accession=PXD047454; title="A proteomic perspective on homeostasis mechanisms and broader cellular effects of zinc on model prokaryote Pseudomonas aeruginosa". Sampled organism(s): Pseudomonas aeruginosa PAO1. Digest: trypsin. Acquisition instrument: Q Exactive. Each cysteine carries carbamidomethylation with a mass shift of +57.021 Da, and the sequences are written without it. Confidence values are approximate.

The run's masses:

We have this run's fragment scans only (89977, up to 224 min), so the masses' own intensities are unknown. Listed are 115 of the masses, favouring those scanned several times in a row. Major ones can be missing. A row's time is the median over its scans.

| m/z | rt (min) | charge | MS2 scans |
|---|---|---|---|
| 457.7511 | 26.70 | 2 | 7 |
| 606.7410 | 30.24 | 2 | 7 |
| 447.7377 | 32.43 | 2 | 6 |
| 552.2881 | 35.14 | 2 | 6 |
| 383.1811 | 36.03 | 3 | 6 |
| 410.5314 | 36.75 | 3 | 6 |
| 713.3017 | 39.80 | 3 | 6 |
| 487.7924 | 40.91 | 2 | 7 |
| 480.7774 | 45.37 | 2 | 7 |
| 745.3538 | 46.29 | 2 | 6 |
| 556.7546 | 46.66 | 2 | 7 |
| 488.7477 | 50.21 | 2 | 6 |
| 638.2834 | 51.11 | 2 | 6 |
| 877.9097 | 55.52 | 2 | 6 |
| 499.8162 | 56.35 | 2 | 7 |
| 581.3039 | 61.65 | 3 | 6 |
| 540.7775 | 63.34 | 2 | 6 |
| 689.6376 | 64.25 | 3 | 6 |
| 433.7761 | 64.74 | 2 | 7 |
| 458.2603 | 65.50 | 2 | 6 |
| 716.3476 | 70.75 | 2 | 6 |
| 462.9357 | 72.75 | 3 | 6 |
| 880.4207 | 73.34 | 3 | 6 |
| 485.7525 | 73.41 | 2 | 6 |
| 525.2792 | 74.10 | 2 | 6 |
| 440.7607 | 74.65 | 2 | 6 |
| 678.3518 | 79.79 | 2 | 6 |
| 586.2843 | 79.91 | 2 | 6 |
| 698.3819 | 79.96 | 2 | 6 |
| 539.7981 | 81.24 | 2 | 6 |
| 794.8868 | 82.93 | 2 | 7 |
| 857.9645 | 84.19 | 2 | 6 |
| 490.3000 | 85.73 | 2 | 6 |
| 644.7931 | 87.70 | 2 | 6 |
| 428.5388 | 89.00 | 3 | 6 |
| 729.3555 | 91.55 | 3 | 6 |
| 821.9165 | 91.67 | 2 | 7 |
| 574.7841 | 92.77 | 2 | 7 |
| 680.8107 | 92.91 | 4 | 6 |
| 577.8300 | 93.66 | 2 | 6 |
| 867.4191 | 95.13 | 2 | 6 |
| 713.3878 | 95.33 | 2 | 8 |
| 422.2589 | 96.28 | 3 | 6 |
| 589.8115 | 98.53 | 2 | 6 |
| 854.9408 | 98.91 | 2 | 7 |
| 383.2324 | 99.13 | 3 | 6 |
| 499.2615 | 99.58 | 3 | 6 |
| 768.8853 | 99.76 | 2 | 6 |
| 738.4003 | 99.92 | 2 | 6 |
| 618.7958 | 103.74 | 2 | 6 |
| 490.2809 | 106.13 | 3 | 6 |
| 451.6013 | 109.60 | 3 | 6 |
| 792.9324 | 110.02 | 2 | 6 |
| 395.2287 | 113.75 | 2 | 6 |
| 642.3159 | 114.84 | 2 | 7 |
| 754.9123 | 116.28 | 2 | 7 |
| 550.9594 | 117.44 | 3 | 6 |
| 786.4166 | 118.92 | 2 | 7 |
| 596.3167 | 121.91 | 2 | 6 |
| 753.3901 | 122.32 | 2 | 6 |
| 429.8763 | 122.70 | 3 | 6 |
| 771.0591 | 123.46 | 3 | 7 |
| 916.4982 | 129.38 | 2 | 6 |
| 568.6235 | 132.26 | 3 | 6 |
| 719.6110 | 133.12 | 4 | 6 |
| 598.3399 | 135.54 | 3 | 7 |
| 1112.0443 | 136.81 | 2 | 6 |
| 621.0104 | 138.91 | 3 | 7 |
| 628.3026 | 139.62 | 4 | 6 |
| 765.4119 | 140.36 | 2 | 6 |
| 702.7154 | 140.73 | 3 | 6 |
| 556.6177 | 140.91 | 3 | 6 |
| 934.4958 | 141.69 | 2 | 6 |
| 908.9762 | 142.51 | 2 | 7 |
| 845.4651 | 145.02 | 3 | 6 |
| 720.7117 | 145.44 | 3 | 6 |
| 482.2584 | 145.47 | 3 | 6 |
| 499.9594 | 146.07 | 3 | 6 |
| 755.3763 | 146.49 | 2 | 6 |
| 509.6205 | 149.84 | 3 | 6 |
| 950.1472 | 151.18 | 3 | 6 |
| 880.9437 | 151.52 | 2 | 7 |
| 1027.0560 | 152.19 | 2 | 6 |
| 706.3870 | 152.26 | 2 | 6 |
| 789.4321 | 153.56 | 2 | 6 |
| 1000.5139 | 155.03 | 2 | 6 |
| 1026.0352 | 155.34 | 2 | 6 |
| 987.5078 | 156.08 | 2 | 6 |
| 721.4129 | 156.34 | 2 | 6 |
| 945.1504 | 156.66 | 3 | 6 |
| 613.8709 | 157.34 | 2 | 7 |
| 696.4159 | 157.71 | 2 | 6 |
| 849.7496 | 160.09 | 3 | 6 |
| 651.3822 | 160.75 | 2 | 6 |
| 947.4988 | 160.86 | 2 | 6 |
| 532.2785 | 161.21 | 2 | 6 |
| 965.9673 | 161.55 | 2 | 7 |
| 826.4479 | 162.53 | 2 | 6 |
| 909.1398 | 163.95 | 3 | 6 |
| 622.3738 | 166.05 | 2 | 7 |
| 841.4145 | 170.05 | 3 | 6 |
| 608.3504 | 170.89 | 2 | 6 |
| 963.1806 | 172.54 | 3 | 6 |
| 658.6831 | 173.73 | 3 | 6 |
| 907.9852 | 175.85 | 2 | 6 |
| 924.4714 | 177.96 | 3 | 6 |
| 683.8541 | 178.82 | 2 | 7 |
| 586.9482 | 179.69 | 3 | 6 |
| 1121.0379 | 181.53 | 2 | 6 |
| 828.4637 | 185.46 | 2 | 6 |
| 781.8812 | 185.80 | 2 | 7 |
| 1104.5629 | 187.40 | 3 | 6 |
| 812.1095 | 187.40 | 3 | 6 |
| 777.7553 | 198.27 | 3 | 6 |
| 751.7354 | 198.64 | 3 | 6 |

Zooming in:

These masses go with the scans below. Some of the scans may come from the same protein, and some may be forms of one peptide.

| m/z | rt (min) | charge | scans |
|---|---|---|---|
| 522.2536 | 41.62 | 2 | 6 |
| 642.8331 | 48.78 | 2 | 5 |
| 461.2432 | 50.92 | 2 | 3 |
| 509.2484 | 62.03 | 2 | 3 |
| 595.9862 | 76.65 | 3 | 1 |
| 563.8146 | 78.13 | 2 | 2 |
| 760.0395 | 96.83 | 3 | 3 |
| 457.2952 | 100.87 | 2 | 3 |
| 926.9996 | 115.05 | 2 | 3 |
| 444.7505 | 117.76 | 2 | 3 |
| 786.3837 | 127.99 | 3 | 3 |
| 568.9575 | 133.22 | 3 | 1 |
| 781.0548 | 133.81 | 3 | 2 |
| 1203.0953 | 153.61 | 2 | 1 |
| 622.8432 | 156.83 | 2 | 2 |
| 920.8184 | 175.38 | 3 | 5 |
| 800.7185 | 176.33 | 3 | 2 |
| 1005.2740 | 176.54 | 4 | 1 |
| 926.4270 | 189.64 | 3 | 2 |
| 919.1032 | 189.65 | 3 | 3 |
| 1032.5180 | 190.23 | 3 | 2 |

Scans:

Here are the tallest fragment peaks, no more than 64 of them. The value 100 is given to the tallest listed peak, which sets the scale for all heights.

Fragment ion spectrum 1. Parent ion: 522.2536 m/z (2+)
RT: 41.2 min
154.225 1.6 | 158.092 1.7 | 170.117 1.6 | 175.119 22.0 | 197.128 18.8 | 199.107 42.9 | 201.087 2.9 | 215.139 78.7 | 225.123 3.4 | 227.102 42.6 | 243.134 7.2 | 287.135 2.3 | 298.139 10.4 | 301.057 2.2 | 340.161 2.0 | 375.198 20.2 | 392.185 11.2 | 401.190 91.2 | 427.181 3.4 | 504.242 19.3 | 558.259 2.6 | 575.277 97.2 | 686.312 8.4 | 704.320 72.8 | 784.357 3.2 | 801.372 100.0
Interpreted peaks:
m/z 175.119: y1 +R
m/z 375.198: y3 +AE
m/z 504.242: y4 +E
m/z 575.277: y5 +A
m/z 704.320: y6 +E
m/z 801.372: y7 +P
m/z 401.190: y7^2+
m/z 243.134: b2 +EL
m/z 158.092: y1-17
m/z 287.135: y2-17
m/z 686.312: y6-18
m/z 392.185: y7-18^2+
m/z 225.123: b2-18
m/z 215.139: a2
m/z 199.107: PE-28 internal
m/z 201.087: EA internal
m/z 227.102: PE internal
m/z 298.139: PEA internal
m/z 427.181: PEAE internal
Interpretation: ELPEAEAER - confident

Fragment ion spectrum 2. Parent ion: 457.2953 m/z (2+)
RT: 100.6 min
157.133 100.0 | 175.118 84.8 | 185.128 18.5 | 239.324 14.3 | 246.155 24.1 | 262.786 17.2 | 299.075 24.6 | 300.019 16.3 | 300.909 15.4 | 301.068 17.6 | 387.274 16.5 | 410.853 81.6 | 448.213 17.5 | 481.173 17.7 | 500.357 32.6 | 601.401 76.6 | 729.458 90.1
Interpreted peaks:
m/z 175.118: y1 +R
m/z 387.274: y3 +LV
m/z 500.357: y4 +L
m/z 601.401: y5 +T
m/z 729.458: y6 +Q
m/z 185.128: b2 +AL
m/z 157.133: a2
Interpretation: ALQTLLVR - confident

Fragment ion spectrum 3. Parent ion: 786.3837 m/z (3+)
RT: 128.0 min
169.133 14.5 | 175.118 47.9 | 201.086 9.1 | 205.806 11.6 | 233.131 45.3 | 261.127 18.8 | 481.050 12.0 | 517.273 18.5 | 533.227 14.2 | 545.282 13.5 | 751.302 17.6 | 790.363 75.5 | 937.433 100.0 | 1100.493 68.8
Interpreted peaks:
m/z 175.118: y1 +R
m/z 533.227: y4 +END
m/z 790.363: y7 +GSL
m/z 937.433: y8 +F
m/z 1100.493: y9 +Y
m/z 261.127: b2 +M[+15.9949]I
m/z 233.131: a2
Interpretation: M[+15.9949]ITSAKPVGDQLYFGSLENDR - fairly confident

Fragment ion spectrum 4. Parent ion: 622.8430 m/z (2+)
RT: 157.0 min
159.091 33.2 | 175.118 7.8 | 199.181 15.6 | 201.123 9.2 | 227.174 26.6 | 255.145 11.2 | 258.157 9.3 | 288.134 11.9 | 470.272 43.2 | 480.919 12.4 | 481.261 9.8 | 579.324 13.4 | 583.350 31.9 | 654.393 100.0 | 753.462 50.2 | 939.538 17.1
Interpreted peaks:
m/z 175.118: y1 +R
m/z 470.272: y4 +PTP
m/z 583.350: y5 +L
m/z 654.393: y6 +A
m/z 753.462: y7 +V
m/z 939.538: y8 +W
m/z 255.145: y2-17
m/z 288.134: b3-18
m/z 159.091: W immonium
Interpretation: GTFWVALPTPR - confident

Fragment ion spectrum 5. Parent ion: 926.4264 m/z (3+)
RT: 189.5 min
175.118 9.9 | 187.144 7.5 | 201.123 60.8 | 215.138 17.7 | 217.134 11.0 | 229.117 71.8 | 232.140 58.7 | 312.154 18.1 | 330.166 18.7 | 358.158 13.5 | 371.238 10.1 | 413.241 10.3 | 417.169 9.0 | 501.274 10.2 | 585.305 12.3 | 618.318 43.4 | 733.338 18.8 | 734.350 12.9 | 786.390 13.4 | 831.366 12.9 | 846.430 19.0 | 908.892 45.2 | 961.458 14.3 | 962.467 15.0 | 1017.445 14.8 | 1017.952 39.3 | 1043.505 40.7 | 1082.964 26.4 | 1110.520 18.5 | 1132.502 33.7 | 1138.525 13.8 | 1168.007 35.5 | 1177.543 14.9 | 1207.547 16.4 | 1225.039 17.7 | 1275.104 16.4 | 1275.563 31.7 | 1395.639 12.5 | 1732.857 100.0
Interpreted peaks:
m/z 175.118: y1 +R
m/z 232.140: y2 +G
m/z 618.318: y6
m/z 733.338: y7 +D
m/z 846.430: y8 +L
m/z 961.458: y9 +D
m/z 1177.543: y11 +TD
m/z 1395.639: y13 +AF
m/z 1017.445: y19^2+
m/z 1132.502: y21^2+ +TE
m/z 1168.007: y22^2+ +A
m/z 229.117: b2 +VE
m/z 330.166: b3 +T
m/z 1138.525: b11
m/z 417.169: y4-17
m/z 312.154: b3-18
m/z 201.123: a2
m/z 1110.520: a11
m/z 187.144: TL-28 internal
m/z 215.138: TL internal
m/z 413.241: LDIA internal
m/z 962.467: y9 iso1
Interpretation: VETLATEADSVPFAFTDDLDIASDGR plus a sodium ion in place of a proton (+21.982 Da), site not determined - fairly confident

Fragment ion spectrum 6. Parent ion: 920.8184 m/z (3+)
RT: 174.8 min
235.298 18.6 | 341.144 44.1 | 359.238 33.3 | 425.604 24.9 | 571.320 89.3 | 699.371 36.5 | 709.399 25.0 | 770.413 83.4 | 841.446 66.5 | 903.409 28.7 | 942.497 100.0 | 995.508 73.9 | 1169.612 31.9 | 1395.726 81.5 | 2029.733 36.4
Interpreted peaks:
m/z 359.238: y3 +ALR
m/z 571.320: y5 +PD
m/z 699.371: y6 +Q
m/z 770.413: y7 +A
m/z 841.446: y8 +A
m/z 942.497: y9 +T
m/z 1169.612: y11 +NL
m/z 1395.726: y13 +PE
m/z 995.508: b9
m/z 341.144: PEN internal
Interpretation: LPLADLDEQIVGTPENLTAAQPDALR - fairly confident

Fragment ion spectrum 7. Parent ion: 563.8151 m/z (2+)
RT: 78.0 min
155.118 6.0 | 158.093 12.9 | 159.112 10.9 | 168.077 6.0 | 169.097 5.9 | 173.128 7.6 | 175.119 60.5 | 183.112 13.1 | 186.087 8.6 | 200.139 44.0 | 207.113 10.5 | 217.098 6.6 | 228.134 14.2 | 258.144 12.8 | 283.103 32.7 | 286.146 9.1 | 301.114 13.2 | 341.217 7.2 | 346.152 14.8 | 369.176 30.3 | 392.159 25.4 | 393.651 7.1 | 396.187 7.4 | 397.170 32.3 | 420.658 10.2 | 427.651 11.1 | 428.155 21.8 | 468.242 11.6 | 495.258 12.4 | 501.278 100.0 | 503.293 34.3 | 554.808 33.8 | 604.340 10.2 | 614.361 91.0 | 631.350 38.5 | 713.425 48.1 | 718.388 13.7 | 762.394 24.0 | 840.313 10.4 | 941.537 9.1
Interpreted peaks:
m/z 175.119: y1 +R
m/z 501.278: y5
m/z 614.361: y6 +L
m/z 713.425: y7 +V
m/z 941.537: y9 +DL
m/z 186.087: b2 +QG
m/z 301.114: b3 +D
m/z 168.077: b2-18
m/z 283.103: b3-18
m/z 396.187: b4-18
m/z 397.170: b4-17
m/z 495.258: b5-18
m/z 158.093: a2
m/z 554.808: prec-18^2+
m/z 169.097: PA internal
Interpretation: QGDLVLPAGTR - confident

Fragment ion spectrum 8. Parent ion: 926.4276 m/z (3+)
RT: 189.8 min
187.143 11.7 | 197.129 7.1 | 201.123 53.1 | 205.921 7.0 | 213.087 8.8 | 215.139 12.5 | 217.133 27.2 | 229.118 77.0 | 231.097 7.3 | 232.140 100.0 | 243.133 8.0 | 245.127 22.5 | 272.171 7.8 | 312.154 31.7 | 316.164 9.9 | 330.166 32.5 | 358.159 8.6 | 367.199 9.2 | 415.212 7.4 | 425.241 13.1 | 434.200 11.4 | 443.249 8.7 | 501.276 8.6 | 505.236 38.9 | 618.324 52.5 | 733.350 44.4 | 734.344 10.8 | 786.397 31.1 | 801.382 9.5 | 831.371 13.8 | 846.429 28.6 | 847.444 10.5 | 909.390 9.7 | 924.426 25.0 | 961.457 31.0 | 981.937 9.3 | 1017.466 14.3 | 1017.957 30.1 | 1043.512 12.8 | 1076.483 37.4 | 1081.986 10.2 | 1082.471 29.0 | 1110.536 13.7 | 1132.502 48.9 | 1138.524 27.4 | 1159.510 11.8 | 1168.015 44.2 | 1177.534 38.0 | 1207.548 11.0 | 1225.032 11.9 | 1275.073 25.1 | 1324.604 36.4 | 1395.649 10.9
The same precursor as scan 5 and at about the same time. Recurring here: that scan's y7, y8, y9, y11, y13, y19^2+, y21^2+ and y22^2+.
Interpreted peaks:
m/z 232.140: y2 +GR
m/z 434.200: y4 +SD
m/z 505.236: y5 +A
m/z 618.324: y6 +I
m/z 733.350: y7 +D
m/z 846.429: y8 +L
m/z 961.457: y9 +D
m/z 1076.483: y10 +D
m/z 1177.534: y11 +T
m/z 1324.604: y12 +F
m/z 1395.649: y13 +A
m/z 981.937: y18^2+
m/z 1017.466: y19^2+ +A
m/z 1081.986: y20^2+ +E
m/z 1132.502: y21^2+ +T
m/z 1168.015: y22^2+ +A
m/z 1275.073: y24^2+ +TL
m/z 229.118: b2 +VE
m/z 330.166: b3 +T
m/z 443.249: b4 +L
m/z 1138.524: b11
m/z 1159.510: y11-18
m/z 312.154: b3-18
m/z 425.241: b4-18
m/z 201.123: a2
m/z 1110.536: a11
m/z 187.143: TL-28 internal
m/z 197.129: VP internal
m/z 213.087: ET-18 internal
m/z 215.139: TL internal
m/z 217.133: PF-28 internal
m/z 231.097: ET internal
m/z 245.127: PF internal
m/z 316.164: PFA internal
Interpretation: VETLATEADSVPFAFTDDLDIASDGR with a sodium ion in place of a proton (+21.982 Da) (unlocalised) - fairly confident

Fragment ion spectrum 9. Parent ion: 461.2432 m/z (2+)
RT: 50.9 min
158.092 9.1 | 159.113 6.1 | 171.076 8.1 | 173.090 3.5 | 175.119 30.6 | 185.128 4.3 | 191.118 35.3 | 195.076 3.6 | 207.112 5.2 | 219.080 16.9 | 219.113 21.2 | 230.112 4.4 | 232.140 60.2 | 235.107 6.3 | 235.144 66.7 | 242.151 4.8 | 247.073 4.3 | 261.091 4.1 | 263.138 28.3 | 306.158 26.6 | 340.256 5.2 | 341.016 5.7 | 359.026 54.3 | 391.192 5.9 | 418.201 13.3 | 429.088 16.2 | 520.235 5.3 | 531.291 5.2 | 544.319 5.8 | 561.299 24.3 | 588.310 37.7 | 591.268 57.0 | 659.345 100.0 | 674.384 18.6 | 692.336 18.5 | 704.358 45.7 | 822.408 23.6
Interpreted peaks:
m/z 175.119: y1 +R
m/z 232.140: y2 +G
m/z 418.201: y4 +AD
m/z 531.291: y5 +L
m/z 588.310: y6 +G
m/z 659.345: y7 +A
m/z 822.408: y8 +Y
m/z 263.138: b2 +VY
m/z 391.192: b4 +AG
m/z 158.092: y1-17
m/z 235.144: a2
m/z 185.128: LA internal
m/z 207.112: YA-28 internal
m/z 235.107: YA internal
m/z 242.151: AGL internal
Interpretation: VYAGLADGR - confident

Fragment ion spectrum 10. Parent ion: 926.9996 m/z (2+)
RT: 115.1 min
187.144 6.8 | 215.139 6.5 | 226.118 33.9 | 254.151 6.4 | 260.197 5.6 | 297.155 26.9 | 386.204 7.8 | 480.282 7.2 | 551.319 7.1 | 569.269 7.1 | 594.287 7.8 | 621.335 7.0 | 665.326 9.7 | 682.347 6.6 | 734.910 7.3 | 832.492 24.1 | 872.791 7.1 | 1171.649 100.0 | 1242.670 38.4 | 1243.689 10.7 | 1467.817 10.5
Interpreted peaks:
m/z 260.197: y2 +LK
m/z 480.282: y4 +GY
m/z 551.319: y5 +A
m/z 832.492: y8 +PAL
m/z 1171.649: y11 +PQN
m/z 215.139: b2 +LT
m/z 386.204: b4 +GN
m/z 682.347: b7 +PQA
m/z 254.151: b3-18
m/z 594.287: b6-17
m/z 665.326: b7-17
m/z 187.144: a2
m/z 226.118: PQ internal
m/z 297.155: PQA internal
m/z 621.335: PQNPAL internal
Interpretation: LTGNPQAPQNPALAGYLK - fairly confident

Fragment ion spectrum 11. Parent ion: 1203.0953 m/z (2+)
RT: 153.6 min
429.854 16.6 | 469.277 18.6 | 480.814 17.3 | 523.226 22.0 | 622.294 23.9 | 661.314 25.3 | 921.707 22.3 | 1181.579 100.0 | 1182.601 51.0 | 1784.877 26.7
Interpreted peaks:
m/z 1181.579: y11
m/z 523.226: b5
m/z 622.294: b6 +V
Interpretation: AGQHEVFIDNLPGLPDNLQGDR - tentative

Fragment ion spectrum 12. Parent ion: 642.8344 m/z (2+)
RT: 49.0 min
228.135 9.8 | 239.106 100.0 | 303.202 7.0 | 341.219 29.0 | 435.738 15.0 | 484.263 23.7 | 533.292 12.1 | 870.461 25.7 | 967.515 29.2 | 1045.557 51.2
Interpreted peaks:
m/z 303.202: y3 +GVK
m/z 870.461: y9
m/z 435.738: y9^2+
m/z 967.515: y10 +P
m/z 484.263: y10^2+
Interpretation: YGPPPPANSTGVK - fairly confident

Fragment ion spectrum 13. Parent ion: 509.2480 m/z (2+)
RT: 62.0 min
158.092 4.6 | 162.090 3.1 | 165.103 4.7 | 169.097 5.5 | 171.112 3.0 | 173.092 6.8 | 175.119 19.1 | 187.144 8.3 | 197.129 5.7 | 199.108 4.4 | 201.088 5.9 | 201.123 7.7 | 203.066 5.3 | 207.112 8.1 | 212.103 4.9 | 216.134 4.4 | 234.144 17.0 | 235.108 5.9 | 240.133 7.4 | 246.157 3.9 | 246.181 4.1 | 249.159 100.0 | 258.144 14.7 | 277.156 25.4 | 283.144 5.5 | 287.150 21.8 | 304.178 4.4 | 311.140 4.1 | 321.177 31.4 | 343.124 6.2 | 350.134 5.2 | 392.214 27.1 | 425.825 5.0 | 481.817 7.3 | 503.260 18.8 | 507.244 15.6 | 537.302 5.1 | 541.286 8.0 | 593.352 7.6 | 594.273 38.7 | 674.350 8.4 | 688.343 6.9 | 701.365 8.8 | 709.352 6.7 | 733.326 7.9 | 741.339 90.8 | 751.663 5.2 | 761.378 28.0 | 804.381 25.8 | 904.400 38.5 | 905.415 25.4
Interpreted peaks:
m/z 234.144: y2 +SK
m/z 321.177: y3 +S
m/z 392.214: y4 +A
m/z 507.244: y5 +D
m/z 594.273: y6 +S
m/z 741.339: y7 +F
m/z 904.400: y8 +Y
m/z 277.156: b2 +IY
m/z 216.134: y2-18
m/z 249.159: a2
m/z 203.066: SD internal
m/z 207.112: FS-28 internal
m/z 235.108: FS internal
m/z 283.144: YF-28 internal
m/z 311.140: YF internal
m/z 350.134: FSD internal
Interpretation: IYFSDASSK - confident

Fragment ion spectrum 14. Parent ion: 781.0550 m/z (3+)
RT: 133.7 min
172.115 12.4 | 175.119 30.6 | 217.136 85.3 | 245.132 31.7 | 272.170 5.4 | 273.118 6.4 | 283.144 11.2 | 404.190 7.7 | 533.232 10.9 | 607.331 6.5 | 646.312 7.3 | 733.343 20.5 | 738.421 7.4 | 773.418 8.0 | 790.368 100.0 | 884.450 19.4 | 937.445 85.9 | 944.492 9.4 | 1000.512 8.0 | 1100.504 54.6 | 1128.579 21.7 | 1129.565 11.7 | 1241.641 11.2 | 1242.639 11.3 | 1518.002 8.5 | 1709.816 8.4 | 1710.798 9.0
Relative to scan 3, this peptide measures about 15.99 Da lighter. The peaks in common include scan 3's y1, y4, y7, y8 and y9.
Interpreted peaks:
m/z 175.119: y1 +R
m/z 404.190: y3 +ND
m/z 533.232: y4 +E
m/z 646.312: y5 +L
m/z 733.343: y6 +S
m/z 790.368: y7 +G
m/z 937.445: y8 +F
m/z 1100.504: y9 +Y
m/z 1709.816: y15
m/z 245.132: b2 +MI
m/z 1000.512: b10
m/z 1128.579: b11 +Q
m/z 1241.641: b12 +L
m/z 273.118: y2-17
m/z 217.136: a2
m/z 1242.639: b12 iso1
Interpretation: MITSAKPVGDQLYFGSLENDR - confident

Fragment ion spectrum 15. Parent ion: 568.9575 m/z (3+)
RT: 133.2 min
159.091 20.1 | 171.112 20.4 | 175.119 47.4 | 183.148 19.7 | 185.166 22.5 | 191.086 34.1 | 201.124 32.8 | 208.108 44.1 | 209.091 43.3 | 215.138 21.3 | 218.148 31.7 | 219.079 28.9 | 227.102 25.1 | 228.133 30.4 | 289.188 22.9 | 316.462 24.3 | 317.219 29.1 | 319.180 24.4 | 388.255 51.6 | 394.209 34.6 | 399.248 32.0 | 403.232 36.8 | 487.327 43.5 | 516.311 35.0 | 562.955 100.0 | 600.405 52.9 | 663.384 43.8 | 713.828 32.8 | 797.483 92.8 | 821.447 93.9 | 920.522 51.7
Interpreted peaks: none made
Interpretation: none found

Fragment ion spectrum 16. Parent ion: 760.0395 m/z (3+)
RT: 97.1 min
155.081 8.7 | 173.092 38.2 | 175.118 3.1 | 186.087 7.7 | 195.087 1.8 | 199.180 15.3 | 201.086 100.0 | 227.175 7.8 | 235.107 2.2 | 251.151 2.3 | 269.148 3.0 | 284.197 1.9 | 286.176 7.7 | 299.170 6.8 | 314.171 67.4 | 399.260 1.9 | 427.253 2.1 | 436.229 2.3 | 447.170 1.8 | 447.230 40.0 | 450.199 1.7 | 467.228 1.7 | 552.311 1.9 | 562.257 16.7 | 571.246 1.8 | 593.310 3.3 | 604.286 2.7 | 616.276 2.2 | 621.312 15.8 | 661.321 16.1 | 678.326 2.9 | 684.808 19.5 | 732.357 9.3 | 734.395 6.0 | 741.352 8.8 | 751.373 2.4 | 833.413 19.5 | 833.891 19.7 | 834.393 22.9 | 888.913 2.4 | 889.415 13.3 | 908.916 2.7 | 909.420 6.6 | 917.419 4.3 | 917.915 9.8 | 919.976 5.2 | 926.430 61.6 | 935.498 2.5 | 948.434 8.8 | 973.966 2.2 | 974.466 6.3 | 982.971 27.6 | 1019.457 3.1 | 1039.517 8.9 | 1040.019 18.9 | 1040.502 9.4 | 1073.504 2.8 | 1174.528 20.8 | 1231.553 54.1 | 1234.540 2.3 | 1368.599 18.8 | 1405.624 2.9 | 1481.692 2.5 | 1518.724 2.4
Interpreted peaks:
m/z 175.118: y1 +R
m/z 447.230: y4 +SQG
m/z 562.257: y5 +D
m/z 661.321: y6 +V
m/z 732.357: y7 +A
m/z 833.413: y8 +T
m/z 948.434: y9 +D
m/z 1174.528: y11 +PE
m/z 1231.553: y12 +G
m/z 616.276: y12^2+
m/z 1368.599: y13 +H
m/z 684.808: y13^2+
m/z 1481.692: y14 +L
m/z 741.352: y14^2+
m/z 833.891: y16^2+ +GQ
m/z 926.430: y18^2+ +GQ
m/z 982.971: y19^2+ +L
m/z 1039.517: y20^2+ +L
m/z 201.086: b2 +AE
m/z 314.171: b3 +L
m/z 427.253: b4 +L
m/z 888.913: y17-18^2+
m/z 917.419: y18-18^2+
m/z 917.915: y18-17^2+
m/z 973.966: y19-18^2+
m/z 974.466: y19-17^2+
m/z 173.092: a2
m/z 286.176: a3
m/z 399.260: a4
m/z 155.081: GP internal
m/z 186.087: GQ internal
m/z 195.087: HG internal
m/z 199.180: LL-28 internal
m/z 227.175: LL internal
m/z 251.151: LH internal
m/z 284.197: LLG internal
m/z 299.170: LGQ internal
m/z 436.229: GQLH internal
m/z 834.393: y16^2+ iso1
m/z 1040.019: y20^2+ iso1
Interpretation: AELLGQGQLHGPEDTAVDSQGR - confident

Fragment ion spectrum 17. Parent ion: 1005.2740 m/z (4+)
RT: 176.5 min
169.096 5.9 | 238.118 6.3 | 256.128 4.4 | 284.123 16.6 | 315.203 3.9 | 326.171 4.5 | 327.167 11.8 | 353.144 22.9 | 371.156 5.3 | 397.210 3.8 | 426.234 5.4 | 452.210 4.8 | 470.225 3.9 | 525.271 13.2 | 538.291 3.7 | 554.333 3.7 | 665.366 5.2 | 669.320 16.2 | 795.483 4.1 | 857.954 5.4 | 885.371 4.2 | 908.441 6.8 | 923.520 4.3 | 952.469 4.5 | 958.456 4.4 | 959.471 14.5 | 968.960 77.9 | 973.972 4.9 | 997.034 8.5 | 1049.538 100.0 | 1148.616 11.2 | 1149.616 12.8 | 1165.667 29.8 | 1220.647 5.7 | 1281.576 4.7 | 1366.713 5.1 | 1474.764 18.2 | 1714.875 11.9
Interpreted peaks:
m/z 952.469: y8
m/z 1049.538: y9 +P
m/z 525.271: y9^2+
m/z 1148.616: y10 +V
m/z 1474.764: y14
m/z 554.333: b6
m/z 795.483: b8 +QL
m/z 923.520: b9 +Q
m/z 1165.667: b11 +EI
m/z 665.366: b7-17
m/z 1714.875: b17-17
m/z 169.096: PA internal
m/z 238.118: APS-18 internal
m/z 256.128: APS internal
m/z 284.123: PAD internal
m/z 326.171: PLD internal
m/z 327.167: AAPS internal
m/z 371.156: PADS internal
m/z 397.210: IPAD internal
m/z 426.234: PSAAV internal
m/z 470.225: PADSV internal
m/z 1149.616: y10 iso1
Interpretation: AQLGLAQLQEIPADSVPLDASGQPAAPSAAVPSSTQLNFR with an M+2 precursor - tentative

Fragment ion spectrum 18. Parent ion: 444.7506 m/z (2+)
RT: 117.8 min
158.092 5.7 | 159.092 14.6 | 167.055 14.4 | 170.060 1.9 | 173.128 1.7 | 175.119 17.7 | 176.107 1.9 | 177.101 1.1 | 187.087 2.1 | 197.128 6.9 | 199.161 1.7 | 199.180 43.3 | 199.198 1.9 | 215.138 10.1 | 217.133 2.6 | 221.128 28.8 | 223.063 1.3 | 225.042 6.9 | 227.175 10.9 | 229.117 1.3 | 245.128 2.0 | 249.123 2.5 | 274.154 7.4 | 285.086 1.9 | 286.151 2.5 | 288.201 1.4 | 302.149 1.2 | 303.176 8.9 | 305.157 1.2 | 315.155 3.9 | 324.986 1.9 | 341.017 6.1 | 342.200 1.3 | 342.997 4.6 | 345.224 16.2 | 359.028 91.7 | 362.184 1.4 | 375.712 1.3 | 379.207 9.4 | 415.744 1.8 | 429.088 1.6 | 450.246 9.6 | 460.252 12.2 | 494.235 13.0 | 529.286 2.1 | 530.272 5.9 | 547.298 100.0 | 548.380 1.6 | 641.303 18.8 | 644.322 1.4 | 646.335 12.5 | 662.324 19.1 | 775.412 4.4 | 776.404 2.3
Interpreted peaks:
m/z 175.119: y1 +R
m/z 303.176: y3 +GA
m/z 450.246: y4 +F
m/z 547.298: y5 +P
m/z 274.154: y5^2+
m/z 662.324: y6 +D
m/z 775.412: y7 +L
m/z 227.175: b2 +LL
m/z 342.200: b3 +D
m/z 158.092: y1-17
m/z 286.151: y3-17
m/z 530.272: y5-17
m/z 379.207: y7-18^2+
m/z 199.180: a2
m/z 217.133: PF-28 internal
m/z 229.117: LD internal
m/z 245.128: PF internal
m/z 302.149: PFG internal
Interpretation: LLDPFGAR - confident

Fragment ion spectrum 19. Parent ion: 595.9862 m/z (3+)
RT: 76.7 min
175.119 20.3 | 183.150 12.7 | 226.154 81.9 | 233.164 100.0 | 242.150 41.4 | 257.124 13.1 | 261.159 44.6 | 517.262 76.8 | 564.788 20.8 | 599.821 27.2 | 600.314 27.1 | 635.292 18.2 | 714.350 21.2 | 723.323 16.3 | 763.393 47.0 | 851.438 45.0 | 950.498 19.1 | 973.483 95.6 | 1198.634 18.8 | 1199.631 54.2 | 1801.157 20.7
Interpreted peaks:
m/z 175.119: y1 +R
m/z 635.292: y6
m/z 973.483: y9 +PLQ
m/z 1198.634: y11 +PK
m/z 599.821: y11^2+
m/z 763.393: y15^2+
m/z 261.159: b2 +IF
m/z 233.164: a2
m/z 226.154: PK internal
m/z 242.150: LQ internal
m/z 257.124: AGQ internal
Interpretation: IFAGQAPKPLQAGTCAR - fairly confident

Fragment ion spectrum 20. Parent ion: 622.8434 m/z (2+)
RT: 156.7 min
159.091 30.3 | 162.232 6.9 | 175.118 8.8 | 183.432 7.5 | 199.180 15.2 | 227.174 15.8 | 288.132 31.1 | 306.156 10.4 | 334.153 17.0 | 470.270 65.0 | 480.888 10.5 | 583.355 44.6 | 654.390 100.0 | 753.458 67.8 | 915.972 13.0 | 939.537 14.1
The same precursor as scan 4 and at about the same time. The peaks in common include scan 4's y1, y4, y5, y6, y7 and y8.
Interpreted peaks:
m/z 175.118: y1 +R
m/z 470.270: y4 +PTP
m/z 583.355: y5 +L
m/z 654.390: y6 +A
m/z 753.458: y7 +V
m/z 939.537: y8 +W
m/z 288.132: b3-18
m/z 334.153: FW internal
m/z 159.091: W immonium
Interpretation: GTFWVALPTPR - confident

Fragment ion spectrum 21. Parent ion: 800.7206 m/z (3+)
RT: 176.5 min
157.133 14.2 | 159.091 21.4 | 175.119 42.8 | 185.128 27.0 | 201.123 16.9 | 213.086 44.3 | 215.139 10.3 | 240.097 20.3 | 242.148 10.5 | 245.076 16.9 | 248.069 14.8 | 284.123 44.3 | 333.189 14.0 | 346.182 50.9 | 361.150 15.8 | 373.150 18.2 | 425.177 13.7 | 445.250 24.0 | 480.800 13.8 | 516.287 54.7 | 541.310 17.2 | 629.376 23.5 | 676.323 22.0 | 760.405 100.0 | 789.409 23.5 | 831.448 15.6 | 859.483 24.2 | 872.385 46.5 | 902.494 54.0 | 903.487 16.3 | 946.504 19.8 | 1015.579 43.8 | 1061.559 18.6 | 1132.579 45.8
Interpreted peaks:
m/z 175.119: y1 +R
m/z 346.182: y3 +GN
m/z 445.250: y4 +V
m/z 516.287: y5 +A
m/z 629.376: y6 +L
m/z 760.405: y7 +M
m/z 859.483: y8 +V
m/z 946.504: y9 +S
m/z 1061.559: y10 +D
m/z 1132.579: y11 +A
m/z 872.385: b9
m/z 240.097: b2-18
m/z 425.177: b4-18
m/z 157.133: AL-28 internal
m/z 185.128: AL internal
m/z 213.086: PD internal
m/z 284.123: PDA internal
Interpretation: EQGQAEGATPDALADSVMLAVGNR - fairly confident

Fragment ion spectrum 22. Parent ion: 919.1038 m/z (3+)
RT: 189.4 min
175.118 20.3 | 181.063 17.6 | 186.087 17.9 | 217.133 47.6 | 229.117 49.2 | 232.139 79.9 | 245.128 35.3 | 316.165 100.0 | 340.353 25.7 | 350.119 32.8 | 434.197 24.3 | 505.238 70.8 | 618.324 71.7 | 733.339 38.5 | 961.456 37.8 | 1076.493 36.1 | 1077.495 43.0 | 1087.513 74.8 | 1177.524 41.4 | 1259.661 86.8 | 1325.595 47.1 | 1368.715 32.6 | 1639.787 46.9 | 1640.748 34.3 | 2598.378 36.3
Compared with scan 5, this peptide measures about 21.97 Da lighter. The peaks in common include that scan's b2, y1, y2, y6, y7, y9 and y11.
Interpreted peaks:
m/z 175.118: y1 +R
m/z 232.139: y2 +G
m/z 434.197: y4 +SD
m/z 505.238: y5 +A
m/z 618.324: y6 +I
m/z 733.339: y7 +D
m/z 961.456: y9 +DL
m/z 1076.493: y10 +D
m/z 1177.524: y11 +T
m/z 1639.787: y15
m/z 229.117: b2 +VE
m/z 217.133: PF-28 internal
m/z 245.128: PF internal
m/z 316.165: PFA internal
m/z 1077.495: y10 iso1
Interpretation: VETLATEADSVPFAFTDDLDIASDGR - fairly confident

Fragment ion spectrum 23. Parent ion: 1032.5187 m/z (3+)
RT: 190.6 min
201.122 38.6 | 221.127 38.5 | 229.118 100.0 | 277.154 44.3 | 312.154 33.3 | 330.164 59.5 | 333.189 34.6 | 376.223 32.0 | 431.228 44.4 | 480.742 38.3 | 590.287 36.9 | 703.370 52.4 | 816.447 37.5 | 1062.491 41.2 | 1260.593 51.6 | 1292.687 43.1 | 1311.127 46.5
Interpreted peaks:
m/z 333.189: y2 +WK
m/z 590.287: y5 +ADA
m/z 703.370: y6 +L
m/z 816.447: y7 +I
m/z 1260.593: y24^2+
m/z 229.118: b2 +VE
m/z 330.164: b3 +T
m/z 1062.491: b10
m/z 312.154: b3-18
m/z 201.122: a2
Interpretation: VETFVDTGGRPLGM[+15.9949]DFDAAGNLILADAWK - fairly confident

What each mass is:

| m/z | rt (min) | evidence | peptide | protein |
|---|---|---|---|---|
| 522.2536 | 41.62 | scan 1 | ELPEAEAER | DUF805 domain-containing protein (Q9I5R2) |
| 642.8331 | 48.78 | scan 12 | YGPPPPANSTGVK | DUF805 domain-containing protein (Q9I5R2) |
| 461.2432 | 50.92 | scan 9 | VYAGLADGR | Strictosidine synthase conserved region domain-containing protein (Q9I451) |
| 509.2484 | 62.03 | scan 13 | IYFSDASSK | Strictosidine synthase conserved region domain-containing protein (Q9I451) |
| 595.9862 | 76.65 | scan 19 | IFAGQAPKPLQAGTCAR | moeA2 |
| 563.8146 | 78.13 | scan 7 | QGDLVLPAGTR | moeA2 |
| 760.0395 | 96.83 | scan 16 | AELLGQGQLHGPEDTAVDSQGR | Strictosidine synthase conserved region domain-containing protein (Q9I451) |
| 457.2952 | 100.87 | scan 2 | ALQTLLVR | DUF2066 domain-containing protein (Q9I512) |
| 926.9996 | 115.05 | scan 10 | LTGNPQAPQNPALAGYLK | DUF2066 domain-containing protein (Q9I512) |
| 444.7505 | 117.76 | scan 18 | LLDPFGAR | DUF2066 domain-containing protein (Q9I512) |
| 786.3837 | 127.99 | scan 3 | M[+15.9949]ITSAKPVGDQLYFGSLENDR | Strictosidine synthase conserved region domain-containing protein (Q9I451) |
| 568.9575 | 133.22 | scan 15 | unlabelled | - |
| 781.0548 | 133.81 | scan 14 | MITSAKPVGDQLYFGSLENDR | Strictosidine synthase conserved region domain-containing protein (Q9I451) |
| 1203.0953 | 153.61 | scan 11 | AGQHEVFIDNLPGLPDNLQGDR (uncertain) | Strictosidine synthase conserved region domain-containing protein (Q9I451), if the peptide is right |
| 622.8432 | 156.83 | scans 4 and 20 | GTFWVALPTPR | Strictosidine synthase conserved region domain-containing protein (Q9I451) |
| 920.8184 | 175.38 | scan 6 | LPLADLDEQIVGTPENLTAAQPDALR | DUF2066 domain-containing protein (Q9I512) |
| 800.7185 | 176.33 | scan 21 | EQGQAEGATPDALADSVMLAVGNR | DUF2066 domain-containing protein (Q9I512) |
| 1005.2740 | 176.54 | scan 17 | AQLGLAQLQEIPADSVPLDASGQPAAPSAAVPSSTQLNFR with an M+2 precursor (uncertain) | DUF2066 domain-containing protein (Q9I512), if the peptide is right |
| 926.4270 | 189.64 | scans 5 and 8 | VETLATEADSVPFAFTDDLDIASDGR with a sodium ion in place of a proton (+21.982 Da); the site is not settled | Strictosidine synthase conserved region domain-containing protein (Q9I451) |
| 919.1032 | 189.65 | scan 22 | VETLATEADSVPFAFTDDLDIASDGR | Strictosidine synthase conserved region domain-containing protein (Q9I451) |
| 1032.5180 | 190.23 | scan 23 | VETFVDTGGRPLGM[+15.9949]DFDAAGNLILADAWK | Strictosidine synthase conserved region domain-containing protein (Q9I451) |

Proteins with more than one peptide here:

- Scans 1 and 12: 2 peptides of DUF805 domain-containing protein (PA0659, Q9I5R2). These scans cover residues 52-60 and 273-285 of its 358 residues.
- Scans 2, 6, 10, 18 and 21: 5 peptides of DUF2066 domain-containing protein (PA0946, Q9I512). These scans cover residues 48-73, 158-183, 219-242 and 275-282 of its 345 residues. Scan 17 may belong here too.
- Scans 3, 4, 5, 8, 9, 13, 14, 16, 20, 22 and 23: 7 peptides of Strictosidine synthase conserved region domain-containing protein (PA1293, Q9I451). These scans cover residues 52-82, 92-120, 131-165, 259-269 and 326-346 of its 353 residues. Scan 11 may belong here too.
- Scans 7 and 19: 2 peptides of Molybdopterin molybdenumtransferase (moeA2, Q9HZH8). These scans cover residues 84-100 and 149-159 of its 405 residues.